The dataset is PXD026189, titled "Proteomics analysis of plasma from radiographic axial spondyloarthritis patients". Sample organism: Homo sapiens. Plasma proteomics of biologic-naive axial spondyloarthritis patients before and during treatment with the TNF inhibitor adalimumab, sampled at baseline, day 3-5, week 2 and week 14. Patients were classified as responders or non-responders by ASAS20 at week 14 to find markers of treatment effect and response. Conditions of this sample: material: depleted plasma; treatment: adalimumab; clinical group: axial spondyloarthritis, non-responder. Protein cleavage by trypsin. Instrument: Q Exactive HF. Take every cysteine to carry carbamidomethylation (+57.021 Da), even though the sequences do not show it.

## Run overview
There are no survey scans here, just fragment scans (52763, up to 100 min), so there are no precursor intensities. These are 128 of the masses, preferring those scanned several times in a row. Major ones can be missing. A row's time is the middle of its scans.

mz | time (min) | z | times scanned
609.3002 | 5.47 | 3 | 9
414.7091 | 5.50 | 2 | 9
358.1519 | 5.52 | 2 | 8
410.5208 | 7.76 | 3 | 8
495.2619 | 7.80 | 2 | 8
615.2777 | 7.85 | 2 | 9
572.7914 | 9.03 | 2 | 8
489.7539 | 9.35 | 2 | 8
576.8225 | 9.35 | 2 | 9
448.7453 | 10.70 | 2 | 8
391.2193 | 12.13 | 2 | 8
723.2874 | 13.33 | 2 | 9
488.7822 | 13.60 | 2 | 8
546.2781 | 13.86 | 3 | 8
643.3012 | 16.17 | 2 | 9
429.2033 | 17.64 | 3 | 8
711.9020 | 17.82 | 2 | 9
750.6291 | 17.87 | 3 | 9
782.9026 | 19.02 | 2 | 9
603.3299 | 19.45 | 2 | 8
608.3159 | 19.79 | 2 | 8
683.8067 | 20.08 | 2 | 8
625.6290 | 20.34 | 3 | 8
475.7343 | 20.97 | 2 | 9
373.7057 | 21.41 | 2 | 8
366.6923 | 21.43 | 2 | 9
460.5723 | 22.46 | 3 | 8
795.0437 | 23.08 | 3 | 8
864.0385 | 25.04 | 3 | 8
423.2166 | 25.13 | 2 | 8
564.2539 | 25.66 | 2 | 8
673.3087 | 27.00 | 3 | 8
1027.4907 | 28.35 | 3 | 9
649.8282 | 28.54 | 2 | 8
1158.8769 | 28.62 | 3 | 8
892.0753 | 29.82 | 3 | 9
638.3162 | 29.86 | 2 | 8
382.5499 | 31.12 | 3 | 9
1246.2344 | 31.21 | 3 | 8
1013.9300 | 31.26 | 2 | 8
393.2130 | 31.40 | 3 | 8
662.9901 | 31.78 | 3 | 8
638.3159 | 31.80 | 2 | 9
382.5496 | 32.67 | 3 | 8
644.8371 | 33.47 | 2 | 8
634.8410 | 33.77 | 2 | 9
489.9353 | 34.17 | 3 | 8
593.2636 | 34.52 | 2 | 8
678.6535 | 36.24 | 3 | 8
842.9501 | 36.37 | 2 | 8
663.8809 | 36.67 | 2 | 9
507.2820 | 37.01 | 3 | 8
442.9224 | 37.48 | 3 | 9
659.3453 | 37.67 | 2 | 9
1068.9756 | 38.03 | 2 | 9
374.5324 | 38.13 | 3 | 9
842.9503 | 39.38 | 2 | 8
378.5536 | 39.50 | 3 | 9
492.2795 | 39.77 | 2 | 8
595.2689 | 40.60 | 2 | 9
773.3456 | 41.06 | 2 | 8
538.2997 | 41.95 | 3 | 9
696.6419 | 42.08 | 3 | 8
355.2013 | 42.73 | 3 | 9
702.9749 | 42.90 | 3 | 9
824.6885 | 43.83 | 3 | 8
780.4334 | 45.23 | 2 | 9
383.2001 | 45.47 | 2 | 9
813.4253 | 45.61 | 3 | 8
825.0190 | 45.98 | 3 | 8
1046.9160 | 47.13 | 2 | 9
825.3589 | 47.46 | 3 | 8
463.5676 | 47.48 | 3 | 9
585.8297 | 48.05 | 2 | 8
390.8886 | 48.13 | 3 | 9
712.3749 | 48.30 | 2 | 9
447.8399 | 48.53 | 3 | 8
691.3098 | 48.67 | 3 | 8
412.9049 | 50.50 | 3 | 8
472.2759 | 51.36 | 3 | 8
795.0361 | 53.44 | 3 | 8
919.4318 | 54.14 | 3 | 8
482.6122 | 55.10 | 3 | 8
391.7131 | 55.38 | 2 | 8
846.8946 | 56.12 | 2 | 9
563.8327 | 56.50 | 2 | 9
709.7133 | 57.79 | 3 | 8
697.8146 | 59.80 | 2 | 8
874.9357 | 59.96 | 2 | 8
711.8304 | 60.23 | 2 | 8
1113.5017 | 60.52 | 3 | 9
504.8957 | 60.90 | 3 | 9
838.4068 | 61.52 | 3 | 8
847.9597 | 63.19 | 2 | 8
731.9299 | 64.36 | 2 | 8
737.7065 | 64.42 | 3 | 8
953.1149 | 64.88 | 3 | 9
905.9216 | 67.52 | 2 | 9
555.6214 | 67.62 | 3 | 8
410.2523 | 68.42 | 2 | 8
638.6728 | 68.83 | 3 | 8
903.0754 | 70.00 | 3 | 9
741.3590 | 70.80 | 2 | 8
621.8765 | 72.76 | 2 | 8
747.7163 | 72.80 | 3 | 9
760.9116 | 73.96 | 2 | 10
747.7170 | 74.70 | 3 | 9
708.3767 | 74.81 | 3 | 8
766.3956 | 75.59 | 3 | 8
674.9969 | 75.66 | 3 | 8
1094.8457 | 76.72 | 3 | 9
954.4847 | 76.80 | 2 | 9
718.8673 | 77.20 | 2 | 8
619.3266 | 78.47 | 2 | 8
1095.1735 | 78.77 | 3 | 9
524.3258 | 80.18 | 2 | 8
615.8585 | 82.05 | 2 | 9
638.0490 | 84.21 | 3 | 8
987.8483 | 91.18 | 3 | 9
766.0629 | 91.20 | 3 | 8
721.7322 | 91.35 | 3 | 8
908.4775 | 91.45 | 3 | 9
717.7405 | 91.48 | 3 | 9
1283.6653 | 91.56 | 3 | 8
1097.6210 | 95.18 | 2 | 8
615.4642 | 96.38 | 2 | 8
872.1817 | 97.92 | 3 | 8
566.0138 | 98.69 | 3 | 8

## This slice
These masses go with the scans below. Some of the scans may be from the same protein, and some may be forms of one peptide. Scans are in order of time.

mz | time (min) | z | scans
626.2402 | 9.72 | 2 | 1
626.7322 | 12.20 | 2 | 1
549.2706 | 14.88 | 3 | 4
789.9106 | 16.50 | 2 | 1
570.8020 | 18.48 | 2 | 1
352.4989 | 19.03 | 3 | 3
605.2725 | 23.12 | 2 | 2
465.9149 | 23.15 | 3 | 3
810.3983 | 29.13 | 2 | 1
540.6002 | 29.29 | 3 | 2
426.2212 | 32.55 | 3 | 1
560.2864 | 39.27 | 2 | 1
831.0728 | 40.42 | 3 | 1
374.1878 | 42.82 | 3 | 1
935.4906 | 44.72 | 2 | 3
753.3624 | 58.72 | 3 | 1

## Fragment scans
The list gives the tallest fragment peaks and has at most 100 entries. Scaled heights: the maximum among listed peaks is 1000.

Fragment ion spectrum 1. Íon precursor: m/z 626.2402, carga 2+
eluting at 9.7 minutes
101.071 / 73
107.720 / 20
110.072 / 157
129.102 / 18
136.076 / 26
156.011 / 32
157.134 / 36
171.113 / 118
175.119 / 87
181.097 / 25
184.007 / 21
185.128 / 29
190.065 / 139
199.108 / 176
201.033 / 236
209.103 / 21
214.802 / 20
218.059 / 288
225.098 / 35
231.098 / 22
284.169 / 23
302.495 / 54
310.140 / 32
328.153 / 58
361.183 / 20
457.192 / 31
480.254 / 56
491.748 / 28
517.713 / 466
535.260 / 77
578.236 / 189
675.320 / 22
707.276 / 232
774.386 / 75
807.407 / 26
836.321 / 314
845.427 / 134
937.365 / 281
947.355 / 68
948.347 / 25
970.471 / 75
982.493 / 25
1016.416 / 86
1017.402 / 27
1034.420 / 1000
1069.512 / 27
First choice: GCPTEEGCGER
Confidence in the match: 0.99
Assignments:
- y1 +R, 175.12
- y3 +GE, 361.18
- y5 +GC, 578.24
- y6 +E, 707.28
- y7 +E, 836.32
- y8 +T, 937.37
- y9 +P, 1034.42
- y9++, 517.71
- b2 +GC, 218.06
- y9-H2O, 1016.42
- y9-NH3, 1017.40
- a2, 190.07
- int. PT-CO, 171.11
- int. PT-H2O, 181.10
- int. PT, 199.11
- int. TE, 231.10
- int. PTE-H2O, 310.14
- int. PTE, 328.15
- int. PTEE, 457.19

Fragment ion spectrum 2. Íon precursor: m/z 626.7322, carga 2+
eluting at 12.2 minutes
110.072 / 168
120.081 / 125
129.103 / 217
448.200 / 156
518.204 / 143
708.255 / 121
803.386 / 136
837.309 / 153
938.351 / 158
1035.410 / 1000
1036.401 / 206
First choice: no peptide assigned

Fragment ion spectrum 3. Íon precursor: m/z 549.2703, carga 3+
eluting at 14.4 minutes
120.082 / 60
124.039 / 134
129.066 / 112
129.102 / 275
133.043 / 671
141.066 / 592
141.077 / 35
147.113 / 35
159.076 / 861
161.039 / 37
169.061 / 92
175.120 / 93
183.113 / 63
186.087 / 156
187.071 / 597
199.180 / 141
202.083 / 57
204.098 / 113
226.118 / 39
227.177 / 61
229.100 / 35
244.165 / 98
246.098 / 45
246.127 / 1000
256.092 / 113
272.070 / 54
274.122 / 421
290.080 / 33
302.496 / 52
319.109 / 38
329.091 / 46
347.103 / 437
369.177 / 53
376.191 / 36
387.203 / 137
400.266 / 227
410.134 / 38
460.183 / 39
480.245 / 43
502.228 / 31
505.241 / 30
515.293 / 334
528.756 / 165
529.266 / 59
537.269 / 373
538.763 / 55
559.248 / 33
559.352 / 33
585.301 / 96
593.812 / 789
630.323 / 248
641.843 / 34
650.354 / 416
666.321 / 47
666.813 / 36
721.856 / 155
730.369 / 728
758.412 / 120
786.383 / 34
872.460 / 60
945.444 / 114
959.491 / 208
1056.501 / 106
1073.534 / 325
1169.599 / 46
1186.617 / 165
First choice: GQ(deam)CIINSNKDDRPK
Confidence in the match: 0.98
Assignments:
- y1 +K, 147.11
- y2 +P, 244.17
- y3 +R, 400.27
- y4 +D, 515.29
- y5 +D, 630.32
- y6 +K, 758.41
- y7 +N, 872.46
- y8 +S, 959.49
- y8++, 480.25
- y9 +N, 1073.53
- y9++, 537.27
- y10 +I, 1186.62
- y10++, 593.81
- y11++ +I, 650.35
- y12++ +C, 730.37
- b2 +GQ(deam), 187.07
- b3 +C, 347.10
- b4 +I, 460.18
- y1-H2O, 129.10
- y9-NH3, 1056.50
- y9-NH3++, 528.76
- y10-NH3, 1169.60
- y10-NH3++, 585.30
- y11-NH3++, 641.84
- y12-NH3++, 721.86
- y13-NH3++, 786.38
- b2-H2O, 169.06
- b3-H2O, 329.09
- a2, 159.08
- a3, 319.11
- int. II-CO, 199.18
- int. NS, 202.08
- int. II, 227.18
- int. CI-CO, 246.13
- int. CI, 274.12
- int. Q(deam)C, 290.08
- int. CII, 387.20
- imm. C(cam), 133.04

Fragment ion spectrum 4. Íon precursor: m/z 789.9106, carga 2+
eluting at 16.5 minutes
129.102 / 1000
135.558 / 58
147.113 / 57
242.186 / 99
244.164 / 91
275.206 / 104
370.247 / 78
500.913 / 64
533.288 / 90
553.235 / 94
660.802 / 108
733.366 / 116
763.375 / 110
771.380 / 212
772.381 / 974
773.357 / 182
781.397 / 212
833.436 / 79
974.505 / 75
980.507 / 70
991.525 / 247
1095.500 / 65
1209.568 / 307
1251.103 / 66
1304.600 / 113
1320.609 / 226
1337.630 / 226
First choice: LKQNDFNSVEEKK
Confidence in the match: 0.99
Assignments:
- y1 +K, 147.11
- y2 +K, 275.21
- y4 +EE, 533.29
- y7 +NSV, 833.44
- y8 +F, 980.51
- y10 +ND, 1209.57
- y11 +Q, 1337.63
- y12++ +K, 733.37
- b2 +LK, 242.19
- b3 +Q, 370.25
- b11, 1304.60
- y1-H2O, 129.10
- y11-NH3, 1320.61
- y11-NH3++, 660.80
- parent-NH3++, 781.40

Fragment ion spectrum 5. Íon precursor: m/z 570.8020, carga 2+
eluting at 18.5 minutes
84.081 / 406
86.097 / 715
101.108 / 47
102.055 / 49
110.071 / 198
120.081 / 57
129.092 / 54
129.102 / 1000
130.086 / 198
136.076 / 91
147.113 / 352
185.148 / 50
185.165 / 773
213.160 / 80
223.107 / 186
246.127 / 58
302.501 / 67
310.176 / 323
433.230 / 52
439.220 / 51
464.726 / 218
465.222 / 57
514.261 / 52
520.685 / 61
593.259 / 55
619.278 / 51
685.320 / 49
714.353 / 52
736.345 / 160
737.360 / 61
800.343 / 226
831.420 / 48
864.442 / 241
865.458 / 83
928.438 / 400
First choice: LVKDM(ox)VEYK
Confidence in the match: 0.99
Assignments:
- y1 +K, 147.11
- y2 +Y, 310.18
- y3 +E, 439.22
- y5 +M(ox)V, 685.32
- y6 +D, 800.34
- y7 +K, 928.44
- y7++, 464.73
- y8++ +V, 514.26
- b2 +LV, 213.16
- b7, 831.42
- y1-H2O, 129.10
- y1-NH3, 130.09
- y7-CH4SO, 864.44
- a2, 185.17
- imm. K-NH3, 84.08
- imm. L/I, 86.10
- imm. K, 101.11
- imm. E, 102.06
- imm. Y, 136.08

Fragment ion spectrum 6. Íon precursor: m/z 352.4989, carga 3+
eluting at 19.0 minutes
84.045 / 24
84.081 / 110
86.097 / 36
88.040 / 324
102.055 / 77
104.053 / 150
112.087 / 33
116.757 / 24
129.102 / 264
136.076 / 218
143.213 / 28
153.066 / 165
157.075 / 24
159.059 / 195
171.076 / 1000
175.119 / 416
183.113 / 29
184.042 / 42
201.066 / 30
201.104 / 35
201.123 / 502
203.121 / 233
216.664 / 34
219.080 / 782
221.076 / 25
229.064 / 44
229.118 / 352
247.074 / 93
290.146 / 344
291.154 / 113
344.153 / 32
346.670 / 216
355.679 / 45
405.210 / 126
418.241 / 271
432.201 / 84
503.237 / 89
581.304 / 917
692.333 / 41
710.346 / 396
First choice: DMVEYKDR
Confidence in the match: 0.99
Assignments:
- y1 +R, 175.12
- y2 +D, 290.15
- y3 +K, 418.24
- y4 +Y, 581.30
- y4++, 291.15
- y5 +E, 710.35
- y5++, 355.68
- y6++ +V, 405.21
- b2 +DM, 247.07
- y5-H2O, 692.33
- y5-H2O++, 346.67
- b2-H2O, 229.06
- a1, 88.04
- a2, 219.08
- int. VE-CO, 201.12
- int. VE, 229.12
- imm. E-H2O, 84.05
- imm. K-NH3, 84.08
- imm. E, 102.06
- imm. M, 104.05
- imm. R-NH3, 112.09
- imm. Y, 136.08

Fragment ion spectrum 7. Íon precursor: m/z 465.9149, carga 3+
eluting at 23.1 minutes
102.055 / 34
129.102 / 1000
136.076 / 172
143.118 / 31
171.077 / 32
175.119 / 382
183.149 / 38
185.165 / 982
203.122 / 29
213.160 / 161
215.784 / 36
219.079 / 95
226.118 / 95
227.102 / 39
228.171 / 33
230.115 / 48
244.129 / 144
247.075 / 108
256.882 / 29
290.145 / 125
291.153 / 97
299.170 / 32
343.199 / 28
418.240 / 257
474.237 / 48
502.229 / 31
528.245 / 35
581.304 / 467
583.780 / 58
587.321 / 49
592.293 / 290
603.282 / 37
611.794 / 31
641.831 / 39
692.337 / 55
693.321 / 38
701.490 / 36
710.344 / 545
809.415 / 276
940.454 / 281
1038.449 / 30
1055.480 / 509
Compared with scan 6, this peptide measures about 340.25 Da heavier. Shared peaks include scan 6's y1, y2, y3, y4, y4++ and y5. Shifted by that mass: that scan's b2 to 587.32 (b5 here).
First choice: LVKDMVEYKDR
Confidence in the match: 0.99
Assignments:
- y1 +R, 175.12
- y2 +D, 290.15
- y3 +K, 418.24
- y4 +Y, 581.30
- y4++, 291.15
- y5 +E, 710.34
- y6 +V, 809.42
- y7 +M, 940.45
- y8 +D, 1055.48
- y8++, 528.25
- y9++ +K, 592.29
- y10++ +V, 641.83
- b2 +LV, 213.16
- b5 +KDM, 587.32
- y5-H2O, 692.34
- y5-NH3, 693.32
- y8-NH3, 1038.45
- y9-NH3++, 583.78
- a2, 185.17
- int. DM-CO, 219.08
- int. VK, 228.17
- int. KD, 244.13
- int. DM, 247.08
- int. VKD, 343.20
- int. VKDM, 474.24
- imm. E, 102.06
- imm. Y, 136.08

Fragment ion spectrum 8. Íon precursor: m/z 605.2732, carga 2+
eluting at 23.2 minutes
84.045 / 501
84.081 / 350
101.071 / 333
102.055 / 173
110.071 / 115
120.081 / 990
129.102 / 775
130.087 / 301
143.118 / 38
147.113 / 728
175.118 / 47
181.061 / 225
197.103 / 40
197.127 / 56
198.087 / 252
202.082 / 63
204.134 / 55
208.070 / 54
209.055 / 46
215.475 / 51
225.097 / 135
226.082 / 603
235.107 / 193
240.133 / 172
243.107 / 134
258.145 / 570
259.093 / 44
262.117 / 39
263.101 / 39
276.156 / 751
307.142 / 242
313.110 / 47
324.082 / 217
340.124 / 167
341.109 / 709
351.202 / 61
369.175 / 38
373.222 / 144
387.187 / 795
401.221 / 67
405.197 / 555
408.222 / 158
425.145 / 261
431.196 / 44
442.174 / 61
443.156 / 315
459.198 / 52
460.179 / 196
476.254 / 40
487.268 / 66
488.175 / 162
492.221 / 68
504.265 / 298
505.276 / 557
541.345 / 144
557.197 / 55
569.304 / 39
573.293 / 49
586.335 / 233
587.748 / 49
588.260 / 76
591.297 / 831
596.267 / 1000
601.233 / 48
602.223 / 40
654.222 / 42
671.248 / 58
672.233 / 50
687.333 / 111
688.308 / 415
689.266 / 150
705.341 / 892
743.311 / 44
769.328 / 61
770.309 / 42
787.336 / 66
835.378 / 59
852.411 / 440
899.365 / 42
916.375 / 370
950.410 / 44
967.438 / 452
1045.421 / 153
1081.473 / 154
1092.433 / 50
First choice: QNDFNSVEEK
Confidence in the match: 0.99
Assignments:
- y1 +K, 147.11
- y2 +E, 276.16
- y3 +E, 405.20
- y4 +V, 504.27
- y5 +S, 591.30
- y6 +N, 705.34
- y7 +F, 852.41
- y8 +D, 967.44
- y9 +N, 1081.47
- b2 +QN, 243.11
- y1-H2O, 129.10
- y1-NH3, 130.09
- y2-H2O, 258.15
- y3-H2O, 387.19
- y5-H2O, 573.29
- y6-H2O, 687.33
- y6-NH3, 688.31
- y7-NH3, 835.38
- y8-NH3, 950.41
- b2-H2O, 225.10
- b2-NH3, 226.08
- b3-H2O, 340.12
- b3-NH3, 341.11
- b4-NH3, 488.18
- b5-H2O, 601.23
- b5-NH3, 602.22
- b7-H2O, 787.34
- b8-H2O, 916.38
- b9-H2O, 1045.42
- a1, 101.07
- parent-H2O++, 596.27
- int. NS, 202.08
- int. DF-CO, 235.11
- int. EE, 259.09
- int. FN, 262.12
- int. DF, 263.10
- imm. E-H2O, 84.05
- imm. K-NH3, 84.08
- imm. E, 102.06
- imm. F, 120.08

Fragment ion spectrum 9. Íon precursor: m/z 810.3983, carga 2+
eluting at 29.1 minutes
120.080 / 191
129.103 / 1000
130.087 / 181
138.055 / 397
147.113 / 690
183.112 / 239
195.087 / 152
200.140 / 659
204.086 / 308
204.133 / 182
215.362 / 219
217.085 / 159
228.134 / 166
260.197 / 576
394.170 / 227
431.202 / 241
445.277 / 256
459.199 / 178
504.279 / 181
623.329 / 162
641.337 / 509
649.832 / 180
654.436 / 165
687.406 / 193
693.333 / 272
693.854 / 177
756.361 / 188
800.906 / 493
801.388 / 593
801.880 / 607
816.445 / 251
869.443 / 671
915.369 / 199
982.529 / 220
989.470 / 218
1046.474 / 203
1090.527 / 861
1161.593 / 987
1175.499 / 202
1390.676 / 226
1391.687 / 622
First choice: FSSHGCKELENALK
Confidence in the match: 0.99
Assignments:
- y1 +K, 147.11
- y2 +L, 260.20
- y4 +NA, 445.28
- y6 +LE, 687.41
- y7 +E, 816.45
- y10 +GCK, 1161.59
- y11++ +H, 649.83
- b4, 459.20
- b9, 1046.47
- y1-H2O, 129.10
- y1-NH3, 130.09
- b8-H2O, 915.37
- a4, 431.20
- parent-H2O++, 801.39
- parent-NH3++, 801.88
- int. HG, 195.09
- imm. F, 120.08
Likely co-fragmented peptide: SEDCFILDHGKDGK, 2+, precursor 810.87. Ions: y2 204.13, y5 504.28, y6 641.34, y7 756.36, y8 869.44, y9 982.53

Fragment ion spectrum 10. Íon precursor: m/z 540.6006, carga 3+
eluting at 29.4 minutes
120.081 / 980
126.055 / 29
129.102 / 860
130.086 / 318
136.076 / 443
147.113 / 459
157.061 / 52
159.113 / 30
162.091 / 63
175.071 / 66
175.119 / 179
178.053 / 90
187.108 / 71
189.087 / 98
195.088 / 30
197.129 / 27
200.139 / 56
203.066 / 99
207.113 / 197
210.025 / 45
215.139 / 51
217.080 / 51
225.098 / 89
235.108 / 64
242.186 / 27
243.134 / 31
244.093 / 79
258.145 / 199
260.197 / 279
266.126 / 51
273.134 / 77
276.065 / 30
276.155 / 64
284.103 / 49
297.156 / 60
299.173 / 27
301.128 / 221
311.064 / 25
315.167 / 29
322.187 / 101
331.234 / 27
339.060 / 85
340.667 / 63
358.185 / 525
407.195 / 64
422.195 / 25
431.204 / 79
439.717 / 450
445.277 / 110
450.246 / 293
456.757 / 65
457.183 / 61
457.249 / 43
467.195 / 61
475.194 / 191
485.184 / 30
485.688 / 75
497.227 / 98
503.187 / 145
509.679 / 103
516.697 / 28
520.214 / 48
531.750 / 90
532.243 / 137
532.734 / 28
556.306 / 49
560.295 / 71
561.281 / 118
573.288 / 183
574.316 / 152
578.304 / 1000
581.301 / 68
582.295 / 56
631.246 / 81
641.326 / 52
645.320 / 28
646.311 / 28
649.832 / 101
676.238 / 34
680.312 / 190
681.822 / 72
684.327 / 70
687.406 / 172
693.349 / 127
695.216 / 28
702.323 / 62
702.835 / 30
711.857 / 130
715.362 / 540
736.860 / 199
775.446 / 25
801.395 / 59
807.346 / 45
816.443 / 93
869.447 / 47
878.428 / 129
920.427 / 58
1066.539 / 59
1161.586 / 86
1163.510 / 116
The same neutral mass as scan 9, in a different charge state and at about the same time. Recurring here: that scan's y1, y2, y4, y6, y7, y10 and y11++.
First choice: FSSHGCKELENALK
Confidence in the match: 0.99
Assignments:
- y1 +K, 147.11
- y2 +L, 260.20
- y3 +A, 331.23
- y4 +N, 445.28
- y5 +E, 574.32
- y6 +L, 687.41
- y7 +E, 816.44
- y10 +GCK, 1161.59
- y10++, 581.30
- y11++ +H, 649.83
- y12++ +S, 693.35
- y13++ +S, 736.86
- b2 +FS, 235.11
- b6, 676.24
- b8++ +KE, 467.20
- y1-H2O, 129.10
- y1-NH3, 130.09
- y2-H2O, 242.19
- y5-H2O, 556.31
- y11-NH3++, 641.33
- y12-H2O++, 684.33
- a2, 207.11
- int. NAL, 299.17
- int. GCKE, 475.19
- imm. F, 120.08

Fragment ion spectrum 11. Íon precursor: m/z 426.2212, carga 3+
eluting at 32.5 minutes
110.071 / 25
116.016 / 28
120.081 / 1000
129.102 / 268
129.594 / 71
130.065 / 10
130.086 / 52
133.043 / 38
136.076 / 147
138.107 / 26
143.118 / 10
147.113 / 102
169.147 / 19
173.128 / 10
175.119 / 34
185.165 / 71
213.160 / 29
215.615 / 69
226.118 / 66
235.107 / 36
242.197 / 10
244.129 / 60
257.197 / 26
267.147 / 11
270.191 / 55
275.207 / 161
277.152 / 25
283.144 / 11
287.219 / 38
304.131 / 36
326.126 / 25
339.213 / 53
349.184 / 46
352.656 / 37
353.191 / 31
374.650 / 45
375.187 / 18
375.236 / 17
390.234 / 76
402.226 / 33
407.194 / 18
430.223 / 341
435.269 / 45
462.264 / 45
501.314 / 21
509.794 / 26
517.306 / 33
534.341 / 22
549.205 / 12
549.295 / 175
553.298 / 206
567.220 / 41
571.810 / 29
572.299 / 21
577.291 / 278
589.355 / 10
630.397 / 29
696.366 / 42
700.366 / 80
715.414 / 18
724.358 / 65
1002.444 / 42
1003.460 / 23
First choice: RLCFFYN(deam)KK
Confidence in the match: 0.99
Assignments:
- y1 +K, 147.11
- y2 +K, 275.21
- y2++, 138.11
- y3 +N(deam), 390.23
- y4 +Y, 553.30
- y4++, 277.15
- y5 +F, 700.37
- b2 +RL, 270.19
- b3 +C, 430.22
- b3++, 215.62
- b4 +F, 577.29
- b5 +F, 724.36
- b7 +YN(deam), 1002.44
- y1-H2O, 129.10
- y1-NH3, 130.09
- y2-H2O, 257.20
- y2-NH3++, 129.59
- a2, 242.20
- a3, 402.23
- a4, 549.30
- a5, 696.37
- int. N(deam)K, 244.13
- int. YN(deam)K, 407.19
- imm. F, 120.08
- imm. C(cam), 133.04
- imm. Y, 136.08

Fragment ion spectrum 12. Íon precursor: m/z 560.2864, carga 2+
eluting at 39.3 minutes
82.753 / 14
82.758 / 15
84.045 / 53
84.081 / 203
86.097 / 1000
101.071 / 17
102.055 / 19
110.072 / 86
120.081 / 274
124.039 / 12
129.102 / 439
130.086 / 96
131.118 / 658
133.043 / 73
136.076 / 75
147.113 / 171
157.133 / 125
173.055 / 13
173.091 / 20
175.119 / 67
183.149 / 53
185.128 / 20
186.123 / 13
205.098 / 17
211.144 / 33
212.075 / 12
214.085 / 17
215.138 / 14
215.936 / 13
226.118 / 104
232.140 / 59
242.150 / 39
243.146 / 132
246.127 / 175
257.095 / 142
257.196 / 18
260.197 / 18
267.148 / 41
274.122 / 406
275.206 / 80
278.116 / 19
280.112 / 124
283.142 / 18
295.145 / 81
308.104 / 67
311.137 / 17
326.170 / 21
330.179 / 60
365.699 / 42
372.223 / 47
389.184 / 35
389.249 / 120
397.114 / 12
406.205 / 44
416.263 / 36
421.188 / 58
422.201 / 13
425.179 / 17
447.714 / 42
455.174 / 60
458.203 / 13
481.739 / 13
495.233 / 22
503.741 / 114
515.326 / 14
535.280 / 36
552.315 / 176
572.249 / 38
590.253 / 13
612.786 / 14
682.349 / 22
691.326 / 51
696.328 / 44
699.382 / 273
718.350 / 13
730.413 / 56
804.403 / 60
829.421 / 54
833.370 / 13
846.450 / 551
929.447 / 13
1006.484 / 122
First choice: LCFFYNKK
Confidence in the match: 0.99
Assignments:
- y1 +K, 147.11
- y2 +K, 275.21
- y3 +N, 389.25
- y4 +Y, 552.32
- y5 +F, 699.38
- y6 +F, 846.45
- y7 +C, 1006.48
- y7++, 503.74
- b2 +LC, 274.12
- b3 +F, 421.19
- y1-H2O, 129.10
- y1-NH3, 130.09
- y2-H2O, 257.20
- y3-NH3, 372.22
- y4-NH3, 535.28
- y5-NH3, 682.35
- y6-NH3, 829.42
- y7-NH3++, 495.23
- a2, 246.13
- int. NK, 243.15
- int. FF-CO, 267.15
- int. YN, 278.12
- int. CF-CO, 280.11
- int. FY-CO, 283.14
- int. FF, 295.15
- int. CF, 308.10
- int. FY, 311.14
- int. YNK, 406.21
- int. FYN, 425.18
- int. CFF, 455.17
- int. FFYN, 572.25
- imm. K-NH3, 84.08
- imm. L/I, 86.10
- imm. F, 120.08
- imm. C(cam), 133.04
- imm. Y, 136.08

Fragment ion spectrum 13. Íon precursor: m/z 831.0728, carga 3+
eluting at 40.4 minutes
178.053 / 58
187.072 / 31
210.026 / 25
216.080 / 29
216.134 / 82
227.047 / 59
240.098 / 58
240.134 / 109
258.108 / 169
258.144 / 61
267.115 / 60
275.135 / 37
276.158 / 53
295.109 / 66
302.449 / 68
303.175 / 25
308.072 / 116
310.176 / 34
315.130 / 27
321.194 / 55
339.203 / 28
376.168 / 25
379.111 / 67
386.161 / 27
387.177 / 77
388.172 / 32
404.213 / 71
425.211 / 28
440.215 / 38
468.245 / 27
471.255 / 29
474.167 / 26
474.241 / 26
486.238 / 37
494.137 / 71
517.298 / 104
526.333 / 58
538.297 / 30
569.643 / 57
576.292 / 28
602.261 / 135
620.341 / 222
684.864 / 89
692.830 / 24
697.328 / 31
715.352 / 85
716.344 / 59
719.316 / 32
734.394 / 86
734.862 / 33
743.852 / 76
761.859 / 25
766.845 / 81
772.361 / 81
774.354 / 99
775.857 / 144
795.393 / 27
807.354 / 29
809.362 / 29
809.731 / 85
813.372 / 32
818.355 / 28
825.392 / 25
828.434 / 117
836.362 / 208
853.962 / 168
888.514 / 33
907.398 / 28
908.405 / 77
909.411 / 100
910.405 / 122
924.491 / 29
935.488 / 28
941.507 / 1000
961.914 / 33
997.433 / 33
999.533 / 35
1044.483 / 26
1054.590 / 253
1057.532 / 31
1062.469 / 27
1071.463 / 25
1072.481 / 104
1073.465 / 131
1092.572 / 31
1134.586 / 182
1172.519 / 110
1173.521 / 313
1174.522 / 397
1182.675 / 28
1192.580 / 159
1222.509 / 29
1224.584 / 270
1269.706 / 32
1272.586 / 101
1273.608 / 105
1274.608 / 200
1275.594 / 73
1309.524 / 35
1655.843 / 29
First choice: CM(ox)ADKTLPECSKLPNNVLQEK
Confidence in the match: 0.99
Assignments:
- y2 +EK, 276.16
- y3 +Q, 404.21
- y4 +L, 517.30
- y8, 941.51
- y8++, 471.26
- y9 +L, 1054.59
- y10 +K, 1182.68
- y11 +S, 1269.71
- y14 +PEC, 1655.84
- y14++, 828.43
- y16++ +TL, 935.49
- y17++ +K, 999.53
- y19++ +AD, 1092.57
- b2 +CM(ox), 308.07
- b3 +A, 379.11
- b4 +D, 494.14
- b7 +KTL, 836.36
- b9 +PE, 1062.47
- b10 +C, 1222.51
- b11 +S, 1309.52
- b12++ +K, 719.32
- b13++ +L, 775.86
- b18++, 1044.48
- y2-H2O, 258.14
- y8-NH3, 924.49
- b7-H2O, 818.36
- b13-H2O++, 766.85
- parent-NH3+++, 825.39
- int. CSK, 376.17
- int. PECS, 474.17
- int. PNNVL, 538.30
- int. PECSK, 602.26

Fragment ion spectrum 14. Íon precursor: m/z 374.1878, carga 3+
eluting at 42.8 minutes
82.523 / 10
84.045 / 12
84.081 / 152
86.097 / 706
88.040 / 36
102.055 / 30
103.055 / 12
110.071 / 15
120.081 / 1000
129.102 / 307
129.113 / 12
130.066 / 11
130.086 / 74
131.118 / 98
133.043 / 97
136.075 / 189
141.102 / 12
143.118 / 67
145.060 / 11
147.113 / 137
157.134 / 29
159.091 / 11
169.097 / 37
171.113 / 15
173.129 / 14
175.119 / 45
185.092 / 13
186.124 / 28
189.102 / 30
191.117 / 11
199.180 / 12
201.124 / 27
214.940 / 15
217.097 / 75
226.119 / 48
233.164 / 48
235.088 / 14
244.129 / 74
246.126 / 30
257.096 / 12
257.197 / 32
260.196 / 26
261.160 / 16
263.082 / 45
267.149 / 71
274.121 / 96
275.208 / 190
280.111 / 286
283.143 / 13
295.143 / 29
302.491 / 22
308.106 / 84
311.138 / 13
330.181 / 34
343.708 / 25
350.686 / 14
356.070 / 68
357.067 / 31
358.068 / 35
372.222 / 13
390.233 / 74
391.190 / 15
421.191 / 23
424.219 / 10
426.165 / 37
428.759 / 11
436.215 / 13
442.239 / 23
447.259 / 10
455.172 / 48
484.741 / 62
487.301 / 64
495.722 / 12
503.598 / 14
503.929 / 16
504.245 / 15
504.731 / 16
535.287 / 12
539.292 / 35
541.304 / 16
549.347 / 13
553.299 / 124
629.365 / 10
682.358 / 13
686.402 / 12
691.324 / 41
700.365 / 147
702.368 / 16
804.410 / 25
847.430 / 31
Relative to scan 12, the neutral mass is about 0.98 Da heavier. The peaks in common include scan 12's b2, b3, y1 and y2. Moved by the same mass: that scan's y3 to 390.23, y4 to 553.30, y5 to 700.37, y6 to 847.43.
First choice: LCFFYN(deam)KK
Confidence in the match: 0.99
Assignments:
- y1 +K, 147.11
- y2 +K, 275.21
- y3 +N(deam), 390.23
- y4 +Y, 553.30
- y5 +F, 700.37
- y5++, 350.69
- y6 +F, 847.43
- y6++, 424.22
- b2 +LC, 274.12
- b3 +F, 421.19
- y1-H2O, 129.10
- y1-NH3, 130.09
- y2-H2O, 257.20
- y3-H2O, 372.22
- y4-H2O, 535.29
- y7-NH3++, 495.72
- a2, 246.13
- int. N(deam)K, 244.13
- int. FF-CO, 267.15
- int. CF-CO, 280.11
- int. FY-CO, 283.14
- int. FF, 295.14
- int. CF, 308.11
- int. FY, 311.14
- int. FYN(deam), 426.17
- int. CFF, 455.17
- imm. K-NH3, 84.08
- imm. L/I, 86.10
- imm. F, 120.08
- imm. C(cam), 133.04
- imm. Y, 136.08

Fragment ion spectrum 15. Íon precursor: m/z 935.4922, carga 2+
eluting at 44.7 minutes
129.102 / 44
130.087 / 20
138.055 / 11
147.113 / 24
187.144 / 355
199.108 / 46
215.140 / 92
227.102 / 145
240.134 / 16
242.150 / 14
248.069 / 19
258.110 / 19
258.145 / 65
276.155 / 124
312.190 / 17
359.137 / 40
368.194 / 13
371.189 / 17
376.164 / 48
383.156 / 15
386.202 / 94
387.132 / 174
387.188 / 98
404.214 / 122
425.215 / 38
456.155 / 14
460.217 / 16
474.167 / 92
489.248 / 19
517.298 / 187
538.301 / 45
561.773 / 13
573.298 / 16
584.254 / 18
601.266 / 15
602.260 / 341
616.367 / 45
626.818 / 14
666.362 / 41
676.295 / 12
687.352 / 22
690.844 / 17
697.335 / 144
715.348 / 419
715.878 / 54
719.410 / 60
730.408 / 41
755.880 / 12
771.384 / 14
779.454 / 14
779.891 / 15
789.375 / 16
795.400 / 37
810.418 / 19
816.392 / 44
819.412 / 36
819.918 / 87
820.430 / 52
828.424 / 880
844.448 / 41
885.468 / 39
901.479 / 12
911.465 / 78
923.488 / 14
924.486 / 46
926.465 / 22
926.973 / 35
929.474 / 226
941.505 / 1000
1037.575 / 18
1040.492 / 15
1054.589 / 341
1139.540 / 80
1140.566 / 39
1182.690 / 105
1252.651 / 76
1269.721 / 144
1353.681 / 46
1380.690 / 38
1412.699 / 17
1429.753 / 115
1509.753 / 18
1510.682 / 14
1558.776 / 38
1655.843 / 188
Compared with scan 13, this peptide measures about 621.23 Da lighter. The peaks in common include that scan's y3, y4, y8, y9, y10, y11, y14 and y14++. Shifted by that mass: scan 13's b7 to 215.14 (b2 here).
First choice: TLPECSKLPNNVLQEK
Confidence in the match: 0.99
Assignments:
- y1 +K, 147.11
- y2 +E, 276.16
- y3 +Q, 404.21
- y4 +L, 517.30
- y5 +V, 616.37
- y6 +N, 730.41
- y7 +N, 844.45
- y8 +P, 941.51
- y9 +L, 1054.59
- y10 +K, 1182.69
- y11 +S, 1269.72
- y12 +C, 1429.75
- y13 +E, 1558.78
- y13++, 779.89
- y14 +P, 1655.84
- y14++, 828.42
- b2 +TL, 215.14
- b3 +P, 312.19
- b5 +EC, 601.27
- b7 +SK, 816.39
- b8 +L, 929.47
- b10 +PN, 1140.57
- b12 +NV, 1353.68
- y1-H2O, 129.10
- y1-NH3, 130.09
- y2-H2O, 258.15
- y3-H2O, 386.20
- y3-NH3, 387.19
- y8-H2O, 923.49
- y8-NH3, 924.49
- y13-NH3++, 771.38
- y14-H2O++, 819.41
- y14-NH3++, 819.92
- b8-H2O, 911.47
- a2, 187.14
- a8, 901.48
- parent-NH3++, 926.97
- int. PE-CO, 199.11
- int. PE, 227.10
- int. LQ, 242.15
- int. CS, 248.07
- int. QE, 258.11
- int. CSK, 376.16
- int. PEC, 387.13
- int. PNNV, 425.22
- int. PECS, 474.17
- int. CSKL, 489.25
- int. PNNVL, 538.30
- int. PECSK, 602.26
- int. PNNVLQ, 666.36
- int. PECSKL, 715.35

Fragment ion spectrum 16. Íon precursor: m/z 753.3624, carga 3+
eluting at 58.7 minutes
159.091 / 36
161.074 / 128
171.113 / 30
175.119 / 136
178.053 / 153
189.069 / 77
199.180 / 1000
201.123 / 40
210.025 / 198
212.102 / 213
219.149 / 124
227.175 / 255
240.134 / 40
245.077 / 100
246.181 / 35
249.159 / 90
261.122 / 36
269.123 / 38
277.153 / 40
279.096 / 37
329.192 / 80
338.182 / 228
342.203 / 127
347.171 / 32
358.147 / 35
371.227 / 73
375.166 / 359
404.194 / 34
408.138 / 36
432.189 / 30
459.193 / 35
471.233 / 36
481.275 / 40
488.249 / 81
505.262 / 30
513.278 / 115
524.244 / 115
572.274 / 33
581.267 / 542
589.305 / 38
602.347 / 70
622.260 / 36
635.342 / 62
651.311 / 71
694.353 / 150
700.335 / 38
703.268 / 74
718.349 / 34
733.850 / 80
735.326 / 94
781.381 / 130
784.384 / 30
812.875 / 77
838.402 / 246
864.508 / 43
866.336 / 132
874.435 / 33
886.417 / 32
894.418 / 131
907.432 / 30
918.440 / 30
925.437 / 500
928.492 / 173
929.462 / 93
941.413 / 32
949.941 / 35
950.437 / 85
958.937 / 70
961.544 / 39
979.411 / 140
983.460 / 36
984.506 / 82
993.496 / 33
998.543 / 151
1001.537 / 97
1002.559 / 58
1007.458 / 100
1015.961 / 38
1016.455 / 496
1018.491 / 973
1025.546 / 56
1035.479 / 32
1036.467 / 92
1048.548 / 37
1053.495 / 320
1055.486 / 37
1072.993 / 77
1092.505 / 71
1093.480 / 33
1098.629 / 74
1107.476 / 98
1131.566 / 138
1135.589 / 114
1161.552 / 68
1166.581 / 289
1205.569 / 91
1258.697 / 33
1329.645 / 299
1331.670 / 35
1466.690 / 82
First choice: LIDQ(deam)YGTHYLQSGSLGGEYR
Confidence in the match: 0.99
Assignments:
- y1 +R, 175.12
- y2 +Y, 338.18
- y4 +GE, 524.24
- y5 +G, 581.27
- y6 +L, 694.35
- y7 +S, 781.38
- y8 +G, 838.40
- y9 +S, 925.44
- y10 +Q, 1053.50
- y11 +L, 1166.58
- y12 +Y, 1329.65
- y13 +H, 1466.69
- y13++, 733.85
- y14++ +T, 784.38
- y15++ +G, 812.88
- y16++ +Y, 894.42
- y17++ +Q(deam), 958.94
- y18++ +D, 1016.46
- y19++ +I, 1072.99
- b2 +LI, 227.18
- b3 +D, 342.20
- b9, 1092.51
- b10 +L, 1205.57
- y9-H2O, 907.43
- y10-H2O, 1035.48
- y10-NH3, 1036.47
- y17-H2O++, 949.94
- y17-NH3++, 950.44
- y18-H2O++, 1007.46
- a2, 199.18
- int. LG, 171.11
- int. SL, 201.12
- int. DQ(deam), 245.08
- int. YL-CO, 249.16
- int. YL, 277.15
- int. DQ(deam)Y, 408.14

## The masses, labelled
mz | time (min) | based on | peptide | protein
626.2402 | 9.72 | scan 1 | GCPTEEGCGER | C7
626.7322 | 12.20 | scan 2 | unlabelled | -
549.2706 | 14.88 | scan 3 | GQ(deam)CIINSNKDDRPK | AFM
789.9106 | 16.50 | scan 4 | LKQNDFNSVEEKK | C7
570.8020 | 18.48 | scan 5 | LVKDM(ox)VEYK | AFM
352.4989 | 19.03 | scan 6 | DMVEYKDR | AFM
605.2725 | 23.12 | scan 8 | QNDFNSVEEK | C7
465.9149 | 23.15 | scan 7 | LVKDMVEYKDR | AFM
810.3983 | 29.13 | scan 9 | FSSHGCKELENALK | C7
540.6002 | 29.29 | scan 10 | FSSHGCKELENALK | C7
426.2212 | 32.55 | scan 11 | RLCFFYN(deam)KK | AFM
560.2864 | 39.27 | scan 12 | LCFFYNKK | AFM
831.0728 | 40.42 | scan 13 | CM(ox)ADKTLPECSKLPNNVLQEK | AFM
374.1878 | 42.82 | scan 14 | LCFFYN(deam)KK | AFM
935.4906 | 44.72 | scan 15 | TLPECSKLPNNVLQEK | AFM
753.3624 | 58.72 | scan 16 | LIDQ(deam)YGTHYLQSGSLGGEYR | C7

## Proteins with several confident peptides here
- Scans 1, 4, 8, 9, 10 and 16: 5 peptides of Complement component C7 (C7, P10643). These scans cover residues 78-88, 295-314, 324-336 and 348-361 of its 843 residues.
- Scans 3, 5, 6, 7, 11, 12, 13, 14 and 15: 8 peptides of Afamin (AFM, P43652). These scans cover residues 66-97, 122-130 and 311-324 of its 599 residues.